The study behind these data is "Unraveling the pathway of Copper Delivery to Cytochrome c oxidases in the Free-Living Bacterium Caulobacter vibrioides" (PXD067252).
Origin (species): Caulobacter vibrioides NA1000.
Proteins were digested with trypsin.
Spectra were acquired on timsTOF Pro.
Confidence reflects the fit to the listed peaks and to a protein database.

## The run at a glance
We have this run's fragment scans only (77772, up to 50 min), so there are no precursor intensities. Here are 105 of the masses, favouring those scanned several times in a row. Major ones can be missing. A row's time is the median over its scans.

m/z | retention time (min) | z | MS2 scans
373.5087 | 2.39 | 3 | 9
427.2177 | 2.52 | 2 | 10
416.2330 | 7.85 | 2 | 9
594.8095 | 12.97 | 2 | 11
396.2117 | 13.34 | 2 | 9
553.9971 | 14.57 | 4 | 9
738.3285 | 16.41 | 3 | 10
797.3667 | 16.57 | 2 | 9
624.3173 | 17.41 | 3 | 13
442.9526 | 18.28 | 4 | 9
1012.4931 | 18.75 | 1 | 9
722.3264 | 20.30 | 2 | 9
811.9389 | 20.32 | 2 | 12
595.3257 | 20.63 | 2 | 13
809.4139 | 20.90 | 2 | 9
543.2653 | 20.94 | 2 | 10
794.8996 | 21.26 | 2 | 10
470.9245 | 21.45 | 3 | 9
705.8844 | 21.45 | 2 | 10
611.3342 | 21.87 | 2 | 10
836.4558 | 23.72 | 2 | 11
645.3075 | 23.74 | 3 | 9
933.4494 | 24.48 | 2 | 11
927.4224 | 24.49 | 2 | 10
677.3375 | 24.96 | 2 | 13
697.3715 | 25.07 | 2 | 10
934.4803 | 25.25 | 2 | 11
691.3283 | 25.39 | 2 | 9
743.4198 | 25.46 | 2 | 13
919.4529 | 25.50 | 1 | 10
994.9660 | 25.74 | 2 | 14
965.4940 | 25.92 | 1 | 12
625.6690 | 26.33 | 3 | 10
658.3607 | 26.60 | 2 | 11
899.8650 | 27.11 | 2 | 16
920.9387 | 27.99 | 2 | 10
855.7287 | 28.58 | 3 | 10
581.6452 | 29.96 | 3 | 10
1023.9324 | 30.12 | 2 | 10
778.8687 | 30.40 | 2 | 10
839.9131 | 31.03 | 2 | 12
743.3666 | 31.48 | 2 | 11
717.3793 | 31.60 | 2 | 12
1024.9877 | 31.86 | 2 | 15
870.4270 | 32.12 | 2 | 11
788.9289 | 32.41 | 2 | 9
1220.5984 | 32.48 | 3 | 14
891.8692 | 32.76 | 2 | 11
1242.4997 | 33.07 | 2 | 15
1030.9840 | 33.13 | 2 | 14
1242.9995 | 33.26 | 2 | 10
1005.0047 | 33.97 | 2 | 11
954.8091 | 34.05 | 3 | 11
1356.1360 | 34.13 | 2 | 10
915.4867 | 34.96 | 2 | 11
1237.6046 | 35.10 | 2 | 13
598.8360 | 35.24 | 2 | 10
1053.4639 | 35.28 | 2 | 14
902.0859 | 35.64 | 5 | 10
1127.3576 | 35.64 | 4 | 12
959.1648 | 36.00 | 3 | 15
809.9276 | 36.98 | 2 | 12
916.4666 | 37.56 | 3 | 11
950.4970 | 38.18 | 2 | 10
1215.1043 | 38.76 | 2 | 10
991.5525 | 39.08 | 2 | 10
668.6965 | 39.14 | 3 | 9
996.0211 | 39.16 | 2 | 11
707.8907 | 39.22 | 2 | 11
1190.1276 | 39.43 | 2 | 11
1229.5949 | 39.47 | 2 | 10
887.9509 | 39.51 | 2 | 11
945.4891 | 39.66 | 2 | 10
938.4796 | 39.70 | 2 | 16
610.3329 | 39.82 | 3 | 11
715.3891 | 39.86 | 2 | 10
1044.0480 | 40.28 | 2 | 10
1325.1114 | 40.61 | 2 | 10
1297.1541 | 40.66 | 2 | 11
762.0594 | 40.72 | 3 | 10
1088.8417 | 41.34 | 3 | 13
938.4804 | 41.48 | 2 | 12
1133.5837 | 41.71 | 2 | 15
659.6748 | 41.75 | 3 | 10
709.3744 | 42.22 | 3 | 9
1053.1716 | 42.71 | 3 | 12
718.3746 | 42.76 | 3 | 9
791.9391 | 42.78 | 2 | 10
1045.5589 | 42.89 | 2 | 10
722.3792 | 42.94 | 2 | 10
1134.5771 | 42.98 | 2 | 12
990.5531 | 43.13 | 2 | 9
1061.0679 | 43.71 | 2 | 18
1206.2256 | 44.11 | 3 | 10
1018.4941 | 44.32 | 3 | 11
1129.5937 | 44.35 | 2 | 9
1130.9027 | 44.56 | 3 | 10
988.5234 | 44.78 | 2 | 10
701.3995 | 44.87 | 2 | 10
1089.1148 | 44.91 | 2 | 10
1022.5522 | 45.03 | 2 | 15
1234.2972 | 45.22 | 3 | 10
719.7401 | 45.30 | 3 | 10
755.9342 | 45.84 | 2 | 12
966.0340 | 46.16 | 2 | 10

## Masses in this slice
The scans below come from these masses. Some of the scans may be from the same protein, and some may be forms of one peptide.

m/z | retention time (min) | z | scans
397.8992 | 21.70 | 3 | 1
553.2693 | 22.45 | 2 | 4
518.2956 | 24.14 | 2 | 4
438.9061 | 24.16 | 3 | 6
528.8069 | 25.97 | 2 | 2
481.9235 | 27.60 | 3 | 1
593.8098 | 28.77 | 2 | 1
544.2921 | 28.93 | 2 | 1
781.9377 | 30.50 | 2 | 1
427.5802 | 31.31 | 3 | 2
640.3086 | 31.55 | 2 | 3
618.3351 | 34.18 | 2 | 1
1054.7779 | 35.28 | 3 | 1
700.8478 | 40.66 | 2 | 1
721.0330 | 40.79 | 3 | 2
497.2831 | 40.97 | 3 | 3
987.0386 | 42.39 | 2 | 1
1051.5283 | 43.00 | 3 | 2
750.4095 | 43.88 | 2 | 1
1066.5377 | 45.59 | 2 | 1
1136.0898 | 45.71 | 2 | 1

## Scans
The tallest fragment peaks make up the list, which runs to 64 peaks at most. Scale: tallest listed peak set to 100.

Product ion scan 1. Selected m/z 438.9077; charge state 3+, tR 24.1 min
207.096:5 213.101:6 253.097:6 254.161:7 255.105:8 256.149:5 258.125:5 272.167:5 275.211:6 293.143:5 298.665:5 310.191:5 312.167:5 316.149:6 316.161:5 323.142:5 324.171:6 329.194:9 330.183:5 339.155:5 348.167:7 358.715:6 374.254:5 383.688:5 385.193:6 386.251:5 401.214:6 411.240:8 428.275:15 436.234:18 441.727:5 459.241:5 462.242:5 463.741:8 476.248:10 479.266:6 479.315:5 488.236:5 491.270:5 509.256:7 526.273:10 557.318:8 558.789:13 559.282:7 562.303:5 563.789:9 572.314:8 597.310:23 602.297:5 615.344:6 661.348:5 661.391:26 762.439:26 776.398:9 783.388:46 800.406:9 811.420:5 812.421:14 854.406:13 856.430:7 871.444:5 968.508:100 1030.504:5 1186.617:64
Peptide candidates: {"KAFPAWADRPR": "99%"}
Source protein: N-succinylglutamate 5-semialdehyde dehydrogenase 2 (astD2, Q9A7W2)
Matched peaks: {"y2-H2O": 254.161, "int. AW": 258.125, "y2": 272.167, "y5-H2O 2+": 298.665, "b3-H2O": 329.194, "b3-NH3": 330.183, "y3-NH3": 411.240, "y3": 428.275, "y7 2+": 436.234, "y8-NH3 2+": 476.248, "y4-NH3": 526.273, "y5-NH3": 597.310, "y6-NH3": 783.388, "y6": 800.406, "y7": 871.444, "y8": 968.508, "y10": 1186.617}

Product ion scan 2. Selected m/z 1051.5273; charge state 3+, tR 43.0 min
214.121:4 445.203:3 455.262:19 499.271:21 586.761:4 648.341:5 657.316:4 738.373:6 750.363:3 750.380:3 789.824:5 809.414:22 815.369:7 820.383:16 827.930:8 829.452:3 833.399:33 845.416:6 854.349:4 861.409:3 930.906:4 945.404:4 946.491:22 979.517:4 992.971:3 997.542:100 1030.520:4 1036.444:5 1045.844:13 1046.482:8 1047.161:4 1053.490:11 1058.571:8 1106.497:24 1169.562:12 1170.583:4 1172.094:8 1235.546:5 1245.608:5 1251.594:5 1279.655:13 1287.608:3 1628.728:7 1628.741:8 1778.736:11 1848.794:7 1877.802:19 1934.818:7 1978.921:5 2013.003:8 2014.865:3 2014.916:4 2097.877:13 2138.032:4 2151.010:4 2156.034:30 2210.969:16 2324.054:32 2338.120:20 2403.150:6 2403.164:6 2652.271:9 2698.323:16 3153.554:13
Peptide candidates: {"VNLQPADAPAFETSGPFGDQIPAGGDNLVVR": "60%"}
Source protein: 4-diphosphocytidyl-2-C-methyl-D-erythritol kinase (ispE, B8H510), if the peptide is right
Matched peaks: {"b2": 214.121, "b4": 455.262, "y10 2+": 499.271, "b7": 738.373, "b8": 809.414, "y16 2+": 827.930, "y8": 829.452, "y10-H2O": 979.517, "y10": 997.542, "p-NH3 3+": 1045.844, "b21-H2O": 2138.032, "b21": 2156.034, "y27": 2698.323}

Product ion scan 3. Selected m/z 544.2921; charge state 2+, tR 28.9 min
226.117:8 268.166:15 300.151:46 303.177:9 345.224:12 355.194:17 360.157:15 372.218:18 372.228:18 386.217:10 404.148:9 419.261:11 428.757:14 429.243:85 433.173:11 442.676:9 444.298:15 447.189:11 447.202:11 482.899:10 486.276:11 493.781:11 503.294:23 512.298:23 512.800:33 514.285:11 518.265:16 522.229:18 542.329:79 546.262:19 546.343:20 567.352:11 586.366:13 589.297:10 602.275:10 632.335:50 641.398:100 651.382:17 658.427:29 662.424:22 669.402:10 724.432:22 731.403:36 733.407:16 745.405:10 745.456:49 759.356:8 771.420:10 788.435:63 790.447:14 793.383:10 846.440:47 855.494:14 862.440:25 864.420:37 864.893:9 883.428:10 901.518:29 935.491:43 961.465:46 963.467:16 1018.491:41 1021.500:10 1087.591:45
Peptide candidates: {"ADIM(ox)VLGPGAK": "99%"}
Source protein: ABC3 transporter permease C-terminal domain-containing protein (CC_2090, Q9A6K3)
Matched peaks: {"int. PGA": 226.117, "int. LGP": 268.166, "b3": 300.151, "y4-NH3": 355.194, "y4": 372.228, "y5": 429.243, "b4": 447.189, "p-CH4SO 2+": 512.298, "a5": 518.265, "y6": 542.329, "b5": 546.262, "y7": 641.398, "y8-CH4SO": 724.432, "y8-NH3": 771.420, "y8": 788.435, "y9": 901.518}

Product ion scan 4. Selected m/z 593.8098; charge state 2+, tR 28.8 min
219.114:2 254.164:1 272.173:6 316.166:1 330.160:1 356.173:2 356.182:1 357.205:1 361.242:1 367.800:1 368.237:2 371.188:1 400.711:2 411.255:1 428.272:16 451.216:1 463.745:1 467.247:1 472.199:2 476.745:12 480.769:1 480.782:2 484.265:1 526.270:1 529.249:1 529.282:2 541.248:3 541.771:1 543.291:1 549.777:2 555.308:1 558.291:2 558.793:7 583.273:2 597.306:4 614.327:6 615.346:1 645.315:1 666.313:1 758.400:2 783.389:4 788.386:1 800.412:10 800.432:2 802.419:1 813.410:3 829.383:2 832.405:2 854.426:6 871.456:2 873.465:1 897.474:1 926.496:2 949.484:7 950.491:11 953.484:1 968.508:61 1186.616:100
Against scan 1, the neutral mass is about 128.10 Da lighter. Shared peaks include that scan's y2, y3, y6, y7 and y8.
Peptide candidates: {"AFPAWADRPR": "99%"}
Source protein: N-succinylglutamate 5-semialdehyde dehydrogenase 2 (astD2, Q9A7W2)
Matched peaks: {"b2": 219.114, "y2-H2O": 254.164, "y2": 272.173, "b3": 316.166, "y6 2+": 400.711, "y3": 428.272, "y4-NH3": 526.270, "int. WADR": 529.249, "y4": 543.291, "y9-NH3 2+": 549.777, "y9 2+": 558.291, "y5-NH3": 597.306, "y5": 614.327, "y6-NH3": 783.389, "y6": 800.412, "y7-NH3": 854.426, "y7": 871.456, "y8-H2O": 950.491, "y8": 968.508, "p": 1186.616}

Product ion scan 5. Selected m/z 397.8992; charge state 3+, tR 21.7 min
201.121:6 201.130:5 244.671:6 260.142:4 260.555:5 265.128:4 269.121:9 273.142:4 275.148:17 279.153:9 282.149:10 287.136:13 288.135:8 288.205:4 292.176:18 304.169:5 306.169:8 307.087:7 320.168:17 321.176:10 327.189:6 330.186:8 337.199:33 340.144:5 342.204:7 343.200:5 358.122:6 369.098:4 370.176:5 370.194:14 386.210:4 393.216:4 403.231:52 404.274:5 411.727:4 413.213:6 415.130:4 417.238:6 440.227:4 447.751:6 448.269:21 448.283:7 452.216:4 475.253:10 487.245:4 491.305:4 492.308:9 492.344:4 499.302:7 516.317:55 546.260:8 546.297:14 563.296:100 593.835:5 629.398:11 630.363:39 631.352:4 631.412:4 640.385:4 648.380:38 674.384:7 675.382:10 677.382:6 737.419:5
Peptide candidates: {"RYKDILVER": "99%"}
Source protein: N-succinylglutamate 5-semialdehyde dehydrogenase 2 (astD2, Q9A7W2)
Matched peaks: {"b4-H2O 2+": 273.142, "b4 2+": 282.149, "y2-NH3": 287.136, "a2": 292.176, "b2": 320.168, "int. DIL": 342.204, "y3-NH3": 386.210, "y3": 403.231, "b3": 448.269, "y4": 516.317, "b4-NH3": 546.260, "b4": 563.296, "y5": 629.398}

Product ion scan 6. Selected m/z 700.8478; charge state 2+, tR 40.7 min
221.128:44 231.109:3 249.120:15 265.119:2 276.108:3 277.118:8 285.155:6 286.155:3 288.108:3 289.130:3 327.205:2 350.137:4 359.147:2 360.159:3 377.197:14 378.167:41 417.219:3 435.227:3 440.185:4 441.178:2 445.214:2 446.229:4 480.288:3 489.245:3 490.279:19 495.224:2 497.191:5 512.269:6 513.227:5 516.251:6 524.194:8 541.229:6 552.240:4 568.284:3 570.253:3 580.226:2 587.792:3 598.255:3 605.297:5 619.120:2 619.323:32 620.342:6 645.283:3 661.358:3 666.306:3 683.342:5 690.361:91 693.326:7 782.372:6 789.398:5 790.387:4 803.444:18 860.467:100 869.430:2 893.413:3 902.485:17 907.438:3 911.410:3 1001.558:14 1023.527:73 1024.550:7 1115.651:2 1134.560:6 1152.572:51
Peptide candidates: {"TFEYGLAEIAMR": "99%"}
Source protein: Tas protein (CCNA_03777, A0A0H3CEA3)
Matched peaks: {"a2": 221.128, "b2": 249.120, "int. FE": 277.118, "y2-NH3": 289.130, "int. EYG": 350.137, "b3-H2O": 360.159, "y3": 377.197, "b3": 378.167, "int. FEY": 440.185, "int. EIAM": 445.214, "y4": 490.279, "y9 2+": 512.269, "b4": 541.229, "a5": 570.253, "b5": 598.255, "y5": 619.323, "y6": 690.361, "b6-H2O": 693.326, "b7": 782.372, "y7": 803.444, "y8": 860.467, "b8": 911.410, "y9": 1023.527, "y10-H2O": 1134.560, "y10": 1152.572}

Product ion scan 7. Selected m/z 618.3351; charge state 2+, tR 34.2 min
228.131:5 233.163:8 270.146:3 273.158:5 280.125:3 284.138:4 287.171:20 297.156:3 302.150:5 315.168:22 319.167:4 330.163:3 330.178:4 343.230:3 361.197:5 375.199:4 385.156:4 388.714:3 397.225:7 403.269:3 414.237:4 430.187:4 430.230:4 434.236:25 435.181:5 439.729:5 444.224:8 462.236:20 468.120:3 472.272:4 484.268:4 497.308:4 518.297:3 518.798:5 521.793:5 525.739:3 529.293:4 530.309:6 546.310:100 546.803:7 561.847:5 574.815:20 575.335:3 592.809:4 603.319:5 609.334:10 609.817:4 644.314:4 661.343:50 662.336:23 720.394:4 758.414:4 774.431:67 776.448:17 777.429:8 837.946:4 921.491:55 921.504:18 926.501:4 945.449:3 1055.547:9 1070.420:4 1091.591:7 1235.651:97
Peptide candidates: {"SGGLFIDGKWR": "90%"}
Source protein: N-succinylglutamate 5-semialdehyde dehydrogenase 2 (astD2, Q9A7W2)
Matched peaks: {"a4": 287.171, "b4-H2O": 297.156, "b4": 315.168, "y2": 361.197, "int. IDGK": 414.237, "b5-H2O": 444.224, "b5": 462.236, "y3-NH3": 472.272, "y4-NH3": 529.293, "y4": 546.310, "y10 2+": 574.815, "p-H2O 2+": 609.334, "p-NH3 2+": 609.817, "y5-NH3": 644.314, "y5": 661.343, "y6": 774.431, "y7": 921.491, "y9": 1091.591, "p": 1235.651}

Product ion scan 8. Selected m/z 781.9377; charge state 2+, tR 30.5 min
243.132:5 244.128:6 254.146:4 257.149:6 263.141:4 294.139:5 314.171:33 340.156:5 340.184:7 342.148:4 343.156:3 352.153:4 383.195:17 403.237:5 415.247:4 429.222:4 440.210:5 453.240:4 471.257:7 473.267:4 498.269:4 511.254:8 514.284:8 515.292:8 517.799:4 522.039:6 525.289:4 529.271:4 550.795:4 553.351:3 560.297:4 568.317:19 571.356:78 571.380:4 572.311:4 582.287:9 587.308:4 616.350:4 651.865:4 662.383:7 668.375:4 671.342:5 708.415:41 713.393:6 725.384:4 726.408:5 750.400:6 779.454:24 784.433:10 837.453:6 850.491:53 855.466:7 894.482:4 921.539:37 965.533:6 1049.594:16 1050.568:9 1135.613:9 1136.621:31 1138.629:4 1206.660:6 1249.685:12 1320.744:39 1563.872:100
Peptide candidates: {"LEALSQAAAHPVLSR": "99%"}
Source protein: Tetracycline resistance protein (CCNA_01099, A0A0H3C5J3)
Matched peaks: {"b2": 243.132, "b3": 314.171, "b5": 514.284, "y10 2+": 525.289, "y5-H2O": 553.351, "y11-NH3 2+": 560.297, "y5": 571.356, "y12-H2O 2+": 616.350, "y13-H2O 2+": 651.865, "y6": 708.415, "b7": 713.393, "y14 2+": 725.384, "y7": 779.454, "b8": 784.433, "b9-H2O": 837.453, "y8": 850.491, "b9": 855.466, "y9": 921.539, "y10": 1049.594, "y11": 1136.621, "y12": 1249.685, "y13": 1320.744}

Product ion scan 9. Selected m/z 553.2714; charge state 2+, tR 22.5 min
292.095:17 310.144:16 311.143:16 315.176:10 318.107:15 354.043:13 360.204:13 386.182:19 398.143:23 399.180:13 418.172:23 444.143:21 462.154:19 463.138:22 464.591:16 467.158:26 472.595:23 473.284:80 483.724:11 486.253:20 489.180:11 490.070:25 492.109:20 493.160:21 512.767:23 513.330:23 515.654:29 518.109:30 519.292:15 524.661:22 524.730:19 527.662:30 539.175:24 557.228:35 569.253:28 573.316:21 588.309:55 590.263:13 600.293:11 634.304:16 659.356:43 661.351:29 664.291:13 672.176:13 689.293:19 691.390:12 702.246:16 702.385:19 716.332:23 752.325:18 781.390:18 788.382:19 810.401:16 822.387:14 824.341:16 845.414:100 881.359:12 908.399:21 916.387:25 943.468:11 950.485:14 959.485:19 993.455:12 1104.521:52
Peptide candidates: {"M(ox)LGEADIGQR": "99%"}
Source protein: ABC3 transporter permease C-terminal domain-containing protein (CC_2090, Q9A6K3)
Matched peaks: {"y3": 360.204, "y7-NH3 2+": 386.182, "y4": 473.284, "y5": 588.309, "y6": 659.356, "y7": 788.382, "y8": 845.414}

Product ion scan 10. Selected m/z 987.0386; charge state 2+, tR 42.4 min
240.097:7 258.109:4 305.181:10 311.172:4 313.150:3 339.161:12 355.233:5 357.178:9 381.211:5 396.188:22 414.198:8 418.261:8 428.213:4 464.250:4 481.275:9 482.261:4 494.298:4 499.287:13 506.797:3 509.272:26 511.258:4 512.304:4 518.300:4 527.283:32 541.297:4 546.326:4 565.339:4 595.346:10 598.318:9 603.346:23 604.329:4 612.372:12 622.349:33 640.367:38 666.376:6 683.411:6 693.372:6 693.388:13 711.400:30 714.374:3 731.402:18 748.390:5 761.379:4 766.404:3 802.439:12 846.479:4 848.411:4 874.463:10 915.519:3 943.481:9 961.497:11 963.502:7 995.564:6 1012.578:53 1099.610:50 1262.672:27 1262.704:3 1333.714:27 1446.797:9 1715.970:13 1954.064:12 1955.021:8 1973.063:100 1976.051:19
Peptide candidates: {"EQVGLLAYSPLAQGQLTGK": "99%"}
Source protein: Tas protein (CCNA_03777, A0A0H3CEA3)
Matched peaks: {"b2-H2O": 240.097, "b2": 258.109, "y3": 305.181, "b3-H2O": 339.161, "int. GLLA": 355.233, "b3": 357.178, "b4-H2O": 396.188, "b4": 414.198, "y4": 418.261, "a5": 499.287, "y10 2+": 506.797, "b5-H2O": 509.272, "b5": 527.283, "y11-H2O 2+": 541.297, "y5": 546.326, "y6": 603.346, "a6": 612.372, "b6-H2O": 622.349, "b6": 640.367, "a7": 683.411, "b7-H2O": 693.388, "b7": 711.400, "y7-NH3": 714.374, "y7": 731.402, "y8": 802.439, "b8": 874.463, "y9": 915.519, "b9-H2O": 943.481, "b9": 961.497, "y10-NH3": 995.564, "y10": 1012.578, "y11": 1099.610, "y12": 1262.672, "y13": 1333.714, "y14": 1446.797, "y17": 1715.970, "p": 1973.063}

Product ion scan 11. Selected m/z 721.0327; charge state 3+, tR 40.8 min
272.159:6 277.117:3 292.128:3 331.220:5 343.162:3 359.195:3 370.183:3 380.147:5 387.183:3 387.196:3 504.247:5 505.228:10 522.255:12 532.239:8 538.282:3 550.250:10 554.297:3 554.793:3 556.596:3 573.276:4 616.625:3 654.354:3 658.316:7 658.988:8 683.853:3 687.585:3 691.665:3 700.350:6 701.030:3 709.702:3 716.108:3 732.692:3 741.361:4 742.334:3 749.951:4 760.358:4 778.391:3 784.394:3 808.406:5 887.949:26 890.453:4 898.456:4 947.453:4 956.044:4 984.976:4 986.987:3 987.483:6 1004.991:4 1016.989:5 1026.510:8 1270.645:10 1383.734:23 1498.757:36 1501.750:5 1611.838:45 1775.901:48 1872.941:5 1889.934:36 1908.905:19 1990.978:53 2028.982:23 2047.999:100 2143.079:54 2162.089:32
Peptide candidates: {"LGTDYLDLYQLHWPDRR": "99%"}
Source protein: Tas protein (CCNA_03777, A0A0H3CEA3)
Matched peaks: {"b3": 272.159, "int. YQ": 292.128, "y2": 331.220, "a4": 359.195, "int. TDY": 380.147, "b4": 387.183, "a5": 522.255, "b5-H2O": 532.239, "b5": 550.250, "y8 2+": 554.297, "y10-NH3 2+": 683.853, "y11-NH3 2+": 741.361, "b7-H2O": 760.358, "y13 2+": 887.949, "b16-H2O 2+": 984.976, "y15-H2O 2+": 986.987, "y15-NH3 2+": 987.483, "y9": 1270.645, "y10": 1383.734, "y11": 1498.757, "y12": 1611.838, "y14": 1889.934, "y15": 1990.978, "y16": 2047.999}

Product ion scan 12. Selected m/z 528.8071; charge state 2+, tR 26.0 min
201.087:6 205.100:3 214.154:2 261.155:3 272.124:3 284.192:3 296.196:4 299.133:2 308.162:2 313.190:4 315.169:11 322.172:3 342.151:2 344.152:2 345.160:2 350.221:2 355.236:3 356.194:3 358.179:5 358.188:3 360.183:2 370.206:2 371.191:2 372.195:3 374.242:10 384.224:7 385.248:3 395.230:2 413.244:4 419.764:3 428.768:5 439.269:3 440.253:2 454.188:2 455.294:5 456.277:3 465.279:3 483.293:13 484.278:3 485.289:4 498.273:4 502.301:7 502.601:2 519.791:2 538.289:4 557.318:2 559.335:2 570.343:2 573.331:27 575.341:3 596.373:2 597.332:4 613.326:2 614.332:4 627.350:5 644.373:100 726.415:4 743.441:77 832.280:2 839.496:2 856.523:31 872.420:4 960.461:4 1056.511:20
Peptide candidates: {"AEIVAAQLNK": "99%"}
Source protein: ABC3 transporter permease C-terminal domain-containing protein (CC_2090, Q9A6K3)
Matched peaks: {"b2": 201.087, "y2": 261.155, "int. AQL": 313.190, "int. IVAA": 355.236, "int. QLN": 356.194, "int. VAAQ": 370.206, "y3": 374.242, "int. AAQL": 384.224, "a4": 385.248, "b4-H2O": 395.230, "b4": 413.244, "y8 2+": 428.768, "b5": 484.278, "y4": 502.301, "y5": 573.331, "y6-NH3": 627.350, "y6": 644.373, "y7-NH3": 726.415, "y7": 743.441, "y8-NH3": 839.496, "y8": 856.523}

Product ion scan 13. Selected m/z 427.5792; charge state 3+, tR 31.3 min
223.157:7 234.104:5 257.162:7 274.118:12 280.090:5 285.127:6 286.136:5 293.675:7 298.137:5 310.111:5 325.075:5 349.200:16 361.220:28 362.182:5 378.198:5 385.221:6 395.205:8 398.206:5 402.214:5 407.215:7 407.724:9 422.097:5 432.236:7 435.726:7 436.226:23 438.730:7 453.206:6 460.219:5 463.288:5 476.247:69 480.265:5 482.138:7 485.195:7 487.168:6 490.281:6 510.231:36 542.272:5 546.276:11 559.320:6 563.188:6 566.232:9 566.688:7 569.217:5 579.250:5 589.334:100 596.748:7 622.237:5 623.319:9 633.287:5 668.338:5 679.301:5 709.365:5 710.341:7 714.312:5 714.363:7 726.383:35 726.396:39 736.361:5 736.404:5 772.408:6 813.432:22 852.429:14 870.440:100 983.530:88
Peptide candidates: {"ALIIGSHIDSVR": "90%"}
Source protein: N-carbamoyl-L-amino acid hydrolase (CCNA_02686, A0A0H3CAG9)
Matched peaks: {"y2-NH3": 257.162, "y3": 361.220, "int. IGSH": 395.205, "y7-H2O 2+": 398.206, "y7 2+": 407.215, "y8 2+": 435.726, "y4": 476.247, "y5": 589.334, "y6-NH3": 709.365, "y8-H2O": 852.429, "y8": 870.440, "y9": 983.530}

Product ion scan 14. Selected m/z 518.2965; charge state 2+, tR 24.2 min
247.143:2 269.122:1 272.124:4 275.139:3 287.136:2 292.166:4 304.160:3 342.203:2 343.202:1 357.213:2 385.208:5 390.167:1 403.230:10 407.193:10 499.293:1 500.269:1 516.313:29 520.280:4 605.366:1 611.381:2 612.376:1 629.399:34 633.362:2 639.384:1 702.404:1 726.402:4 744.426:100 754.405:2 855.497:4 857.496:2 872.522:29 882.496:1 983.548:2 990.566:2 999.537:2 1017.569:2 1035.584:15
Against scan 5, this peptide measures about 156.10 Da lighter. The peaks in common include that scan's y3, y4 and y5. Moved by the same mass: scan 5's b3 to 292.166 (b2 here), b4 to 407.193 (b3 here).
Peptide candidates: {"YKDILVER": "99%"}
Source protein: N-succinylglutamate 5-semialdehyde dehydrogenase 2 (astD2, Q9A7W2)
Matched peaks: {"b2-NH3": 275.139, "y2-NH3": 287.136, "b2": 292.166, "y2": 304.160, "int. DIL": 342.203, "int. KDI": 357.213, "b3-NH3": 390.167, "y3": 403.230, "b3": 407.193, "y4-NH3": 499.293, "y4": 516.313, "b4": 520.280, "a5": 605.366, "y5-NH3": 612.376, "y5": 629.399, "b5": 633.362, "y6": 744.426, "y7-NH3": 855.497, "y7": 872.522, "p": 1035.584}

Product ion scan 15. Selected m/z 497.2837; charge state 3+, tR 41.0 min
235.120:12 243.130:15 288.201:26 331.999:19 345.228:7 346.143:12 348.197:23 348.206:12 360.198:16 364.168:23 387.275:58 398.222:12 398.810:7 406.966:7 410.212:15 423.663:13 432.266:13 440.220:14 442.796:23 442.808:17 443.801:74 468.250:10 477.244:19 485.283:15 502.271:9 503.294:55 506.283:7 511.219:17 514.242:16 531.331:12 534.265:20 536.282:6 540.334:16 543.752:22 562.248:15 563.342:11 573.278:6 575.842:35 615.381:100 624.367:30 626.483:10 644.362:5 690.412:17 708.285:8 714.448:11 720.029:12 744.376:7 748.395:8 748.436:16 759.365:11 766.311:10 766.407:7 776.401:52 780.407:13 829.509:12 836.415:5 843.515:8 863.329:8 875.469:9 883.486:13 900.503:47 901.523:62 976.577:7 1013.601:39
Peptide candidates: {"LEPHIGEVLDVLR": "99%"}
Source protein: 4-diphosphocytidyl-2-C-methyl-D-erythritol kinase (ispE, B8H510)
Matched peaks: {"b2": 243.130, "y2": 288.201, "int. PHI": 348.206, "y3": 387.275, "b4": 477.244, "int. PHIGE": 534.265, "y10 2+": 575.842, "y5": 615.381, "y11 2+": 624.367, "y6": 714.448, "a7": 748.395, "b7": 776.401, "b8": 875.469, "y8-NH3": 883.486, "y8": 900.503, "y9": 1013.601}

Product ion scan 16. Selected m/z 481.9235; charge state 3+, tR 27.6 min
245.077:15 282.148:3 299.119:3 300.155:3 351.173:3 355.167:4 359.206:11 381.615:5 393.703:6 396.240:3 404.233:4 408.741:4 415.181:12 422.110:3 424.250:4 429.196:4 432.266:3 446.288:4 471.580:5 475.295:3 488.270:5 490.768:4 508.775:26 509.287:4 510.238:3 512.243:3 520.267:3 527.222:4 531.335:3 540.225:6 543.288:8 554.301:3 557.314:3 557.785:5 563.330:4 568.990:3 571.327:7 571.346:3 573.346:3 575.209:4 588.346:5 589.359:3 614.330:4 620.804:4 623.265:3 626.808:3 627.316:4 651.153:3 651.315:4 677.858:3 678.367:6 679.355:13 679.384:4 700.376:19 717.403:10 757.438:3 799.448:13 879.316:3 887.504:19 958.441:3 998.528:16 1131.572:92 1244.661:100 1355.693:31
Peptide candidates: {"AQIDEAVEGSLRR": "99%"}
Source protein: Tas protein (CCNA_03777, A0A0H3CEA3)
Matched peaks: {"int. DE": 245.077, "int. EAV": 300.155, "y6 2+": 359.206, "y7 2+": 408.741, "int. DEAV": 415.181, "int. IDEA": 429.196, "y9 2+": 508.775, "y4": 531.335, "b5-NH3": 540.225, "y10-NH3 2+": 557.785, "y5-NH3": 571.327, "y5": 588.346, "y11-NH3 2+": 614.330, "b12-NH3 2+": 626.808, "b12-NH3 2+ M+1": 627.316, "y12-H2O 2+": 677.858, "y6-NH3": 700.376, "y6": 717.403, "y7-NH3": 799.448, "y8": 887.504, "y9-H2O": 998.528, "y10": 1131.572, "y11": 1244.661, "y12-NH3": 1355.693}

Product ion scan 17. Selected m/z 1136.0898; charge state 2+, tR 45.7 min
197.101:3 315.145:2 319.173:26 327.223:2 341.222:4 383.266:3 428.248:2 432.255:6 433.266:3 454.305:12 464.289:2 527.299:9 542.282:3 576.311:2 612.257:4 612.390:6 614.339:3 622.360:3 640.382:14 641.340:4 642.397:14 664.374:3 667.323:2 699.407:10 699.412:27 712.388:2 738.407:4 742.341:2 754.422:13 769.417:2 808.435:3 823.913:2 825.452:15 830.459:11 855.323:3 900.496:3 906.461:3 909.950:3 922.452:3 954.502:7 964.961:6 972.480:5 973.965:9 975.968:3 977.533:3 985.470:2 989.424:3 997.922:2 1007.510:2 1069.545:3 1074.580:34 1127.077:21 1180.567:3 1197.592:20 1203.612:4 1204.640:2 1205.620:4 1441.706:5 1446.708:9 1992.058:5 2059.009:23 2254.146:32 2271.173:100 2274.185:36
Peptide candidates: {"LVIGAWNAENEPFMGPLISGR": "99%"}
Source protein: N-succinylglutamate 5-semialdehyde dehydrogenase 2 (astD2, Q9A7W2)
Matched peaks: {"int. GAW": 315.145, "y3": 319.173, "int. VIGA": 341.222, "b4": 383.266, "y4": 432.255, "b5": 454.305, "a6": 612.390, "b6-H2O": 622.360, "b6": 640.382, "y6": 642.397, "y7": 699.412, "b7": 754.422, "b8-NH3": 808.435, "b8": 825.452, "y8": 830.459, "b9": 954.502, "y18-NH3 2+": 964.961, "y9": 977.533, "y10": 1074.580, "p-H2O 2+": 1127.077, "b11-NH3": 1180.567, "b11": 1197.592, "y11": 1203.612, "b13": 1441.706, "y13": 1446.708, "y19": 2059.009, "p": 2271.173}

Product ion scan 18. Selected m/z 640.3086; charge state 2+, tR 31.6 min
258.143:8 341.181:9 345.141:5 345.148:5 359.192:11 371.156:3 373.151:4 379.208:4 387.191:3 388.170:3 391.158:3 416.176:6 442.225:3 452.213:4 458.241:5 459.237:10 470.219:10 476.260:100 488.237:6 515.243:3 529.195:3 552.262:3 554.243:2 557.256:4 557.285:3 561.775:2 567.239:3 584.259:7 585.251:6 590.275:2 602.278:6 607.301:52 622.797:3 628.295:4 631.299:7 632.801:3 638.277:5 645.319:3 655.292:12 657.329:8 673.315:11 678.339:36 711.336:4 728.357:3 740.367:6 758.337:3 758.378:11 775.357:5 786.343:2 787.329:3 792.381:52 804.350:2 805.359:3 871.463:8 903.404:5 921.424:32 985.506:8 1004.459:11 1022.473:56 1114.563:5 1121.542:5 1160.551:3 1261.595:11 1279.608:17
Peptide candidates: {"TGVTENAMPFGR": "99%"}
Source protein: N-succinylglutamate 5-semialdehyde dehydrogenase 2 (astD2, Q9A7W2)
Matched peaks: {"b3": 258.143, "b4-H2O": 341.181, "int. TEN": 345.141, "b4": 359.192, "y3": 379.208, "int. TENA": 416.176, "y8-H2O 2+": 452.213, "y4-NH3": 459.237, "y4": 476.260, "b5": 488.237, "b6-NH3": 585.251, "y5-NH3": 590.275, "b6": 602.278, "y5": 607.301, "p-H2O 2+": 631.299, "a7": 645.319, "b7": 673.315, "y6": 678.339, "y7-NH3": 775.357, "b8-H2O": 786.343, "b8-NH3": 787.329, "y7": 792.381, "b8": 804.350, "y8": 921.424, "y9-H2O": 1004.459, "y9": 1022.473, "y10": 1121.542, "y11-H2O": 1160.551, "p": 1279.608}

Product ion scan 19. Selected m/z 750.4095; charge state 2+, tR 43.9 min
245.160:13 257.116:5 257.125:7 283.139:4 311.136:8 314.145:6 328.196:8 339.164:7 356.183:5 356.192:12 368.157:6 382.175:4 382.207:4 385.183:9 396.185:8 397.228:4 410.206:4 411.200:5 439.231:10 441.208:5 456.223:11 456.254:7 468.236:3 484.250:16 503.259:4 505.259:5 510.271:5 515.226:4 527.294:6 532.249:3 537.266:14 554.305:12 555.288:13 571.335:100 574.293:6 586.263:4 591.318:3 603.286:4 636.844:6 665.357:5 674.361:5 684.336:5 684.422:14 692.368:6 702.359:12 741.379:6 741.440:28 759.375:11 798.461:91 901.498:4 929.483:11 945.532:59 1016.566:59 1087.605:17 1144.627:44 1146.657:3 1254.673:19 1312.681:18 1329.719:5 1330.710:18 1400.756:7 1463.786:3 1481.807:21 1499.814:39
Peptide candidates: {"VAGQGAAFGGLPWLR": "99%"}
Source protein: Tas protein (CCNA_03777, A0A0H3CEA3)
Matched peaks: {"int. AGQ": 257.125, "int. AGQG": 314.145, "a4": 328.196, "b4-NH3": 339.164, "b4": 356.192, "b5-NH3": 396.185, "a6": 456.254, "b6": 484.250, "a7": 527.294, "y4-NH3": 554.305, "b7": 555.288, "y4": 571.335, "y12 2+": 636.844, "y13 2+": 665.357, "a8": 674.361, "y5": 684.422, "y14-NH3 2+": 692.368, "b8": 702.359, "y6": 741.440, "b9": 759.375, "y7": 798.461, "b11": 929.483, "y8": 945.532, "y9": 1016.566, "y10": 1087.605, "y11": 1144.627, "y13-NH3": 1312.681, "p": 1499.814}

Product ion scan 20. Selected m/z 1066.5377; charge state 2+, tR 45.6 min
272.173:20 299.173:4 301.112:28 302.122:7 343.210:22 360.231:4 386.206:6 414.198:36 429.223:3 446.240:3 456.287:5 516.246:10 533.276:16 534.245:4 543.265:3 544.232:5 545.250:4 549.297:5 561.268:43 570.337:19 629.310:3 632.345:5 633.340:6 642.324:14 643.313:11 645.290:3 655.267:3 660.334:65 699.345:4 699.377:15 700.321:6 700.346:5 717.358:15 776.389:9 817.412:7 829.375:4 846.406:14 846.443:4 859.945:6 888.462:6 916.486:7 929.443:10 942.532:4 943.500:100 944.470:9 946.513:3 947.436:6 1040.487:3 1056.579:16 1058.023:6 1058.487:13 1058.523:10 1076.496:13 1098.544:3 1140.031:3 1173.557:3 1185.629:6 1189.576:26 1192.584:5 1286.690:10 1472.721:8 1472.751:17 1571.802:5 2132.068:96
Peptide candidates: {"DGQIFVGETEIPFENLAPR": "99%"}
Source protein: TolR protein (tolR, A0A0H3CEM6)
Matched peaks: {"y2": 272.173, "int. GQI": 299.173, "b3": 301.112, "y3": 343.210, "int. IFV": 360.231, "a4": 386.206, "b4": 414.198, "int. GQIF": 446.240, "y4": 456.287, "a5": 533.276, "b5-H2O": 543.265, "b5-NH3": 544.232, "b5": 561.268, "y5": 570.337, "a6": 632.345, "b6-H2O": 642.324, "b6-NH3": 643.313, "b6": 660.334, "b7-H2O": 699.345, "y6": 699.377, "b7-NH3": 700.321, "b7": 717.358, "b8-NH3": 829.375, "b8": 846.406, "y7": 846.443, "y15 2+": 859.945, "y16 2+": 916.486, "b9-H2O": 929.443, "y8": 943.500, "b9": 947.436, "y9": 1056.579, "p-NH3 2+": 1058.023, "b10-H2O": 1058.487, "p-NH3 2+ M+1": 1058.523, "b10": 1076.496, "y10": 1185.629, "b11": 1189.576, "y11": 1286.690, "y13": 1472.751, "y14": 1571.802, "p": 2132.068}

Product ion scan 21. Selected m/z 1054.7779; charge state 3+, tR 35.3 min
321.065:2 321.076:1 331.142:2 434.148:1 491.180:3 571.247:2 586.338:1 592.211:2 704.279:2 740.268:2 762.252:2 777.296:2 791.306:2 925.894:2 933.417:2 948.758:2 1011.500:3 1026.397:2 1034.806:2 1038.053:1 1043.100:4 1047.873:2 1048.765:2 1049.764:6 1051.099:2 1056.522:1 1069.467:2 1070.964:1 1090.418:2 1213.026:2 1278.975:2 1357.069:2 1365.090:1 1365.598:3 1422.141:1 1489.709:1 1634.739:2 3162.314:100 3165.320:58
Peptide candidates: {"C(cam)C(cam)LGTM(ox)TWGSQNTEAEAHEQMDYALSR": "50%", "C(cam)C(cam)LGTMTWGSQNTEAEAHEQM(ox)DYALSR": "10%"}
Source protein: Tas protein (CCNA_03777, A0A0H3CEA3), if the peptide is right
Matched peaks for the first candidate: {"b2": 321.065, "b3": 434.148, "b4": 491.180, "b5": 592.211, "b8": 1026.397, "p-H2O 3+": 1048.765, "b19 2+": 1090.418, "y24 2+": 1365.090, "y24 2+ M+1": 1365.598}

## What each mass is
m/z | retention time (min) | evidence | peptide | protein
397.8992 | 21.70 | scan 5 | RYKDILVER | astD2
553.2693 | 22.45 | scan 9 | M(ox)LGEADIGQR | ABC3 transporter permease C-terminal domain-containing protein (Q9A6K3)
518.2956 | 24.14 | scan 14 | YKDILVER | astD2
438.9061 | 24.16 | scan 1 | KAFPAWADRPR | astD2
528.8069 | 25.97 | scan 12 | AEIVAAQLNK | ABC3 transporter permease C-terminal domain-containing protein (Q9A6K3)
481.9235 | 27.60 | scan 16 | AQIDEAVEGSLRR | Tas protein (A0A0H3CEA3)
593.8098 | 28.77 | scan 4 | AFPAWADRPR | astD2
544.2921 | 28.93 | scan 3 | ADIM(ox)VLGPGAK | ABC3 transporter permease C-terminal domain-containing protein (Q9A6K3)
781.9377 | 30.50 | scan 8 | LEALSQAAAHPVLSR | Tetracycline resistance protein (A0A0H3C5J3)
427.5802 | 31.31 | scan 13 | ALIIGSHIDSVR | N-carbamoyl-L-amino acid hydrolase (A0A0H3CAG9)
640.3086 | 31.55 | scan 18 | TGVTENAMPFGR | astD2
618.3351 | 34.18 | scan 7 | SGGLFIDGKWR | astD2
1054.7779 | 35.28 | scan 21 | C(cam)C(cam)LGTM(ox)TWGSQNTEAEAHEQMDYALSR (uncertain) | Tas protein (A0A0H3CEA3), if the peptide is right
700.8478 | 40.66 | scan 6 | TFEYGLAEIAMR | Tas protein (A0A0H3CEA3)
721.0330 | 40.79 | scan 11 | LGTDYLDLYQLHWPDRR | Tas protein (A0A0H3CEA3)
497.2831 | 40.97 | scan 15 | LEPHIGEVLDVLR | ispE
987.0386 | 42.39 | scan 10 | EQVGLLAYSPLAQGQLTGK | Tas protein (A0A0H3CEA3)
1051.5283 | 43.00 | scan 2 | VNLQPADAPAFETSGPFGDQIPAGGDNLVVR (uncertain) | ispE, if the peptide is right
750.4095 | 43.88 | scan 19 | VAGQGAAFGGLPWLR | Tas protein (A0A0H3CEA3)
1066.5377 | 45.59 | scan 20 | DGQIFVGETEIPFENLAPR | tolR
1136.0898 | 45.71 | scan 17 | LVIGAWNAENEPFMGPLISGR | astD2

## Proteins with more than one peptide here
- Scans 1, 4, 5, 7, 14, 17 and 18: 7 peptides of N-succinylglutamate 5-semialdehyde dehydrogenase 2 (astD2, Q9A7W2). These scans cover residues 2-12, 50-60, 69-77, 118-129 and 307-327 of its 485 residues.
- Scans 3, 9 and 12: 3 peptides of ABC3 transporter permease C-terminal domain-containing protein (CC_2090, Q9A6K3). These scans cover residues 121-131, 287-296 and 310-319 of its 470 residues.
- Scans 6, 10, 11, 16 and 19: 5 peptides of Tas protein (CCNA_03777, A0A0H3CEA3). These scans cover residues 88-102, 113-142 and 218-248 of its 350 residues. Scan 21 may belong here too.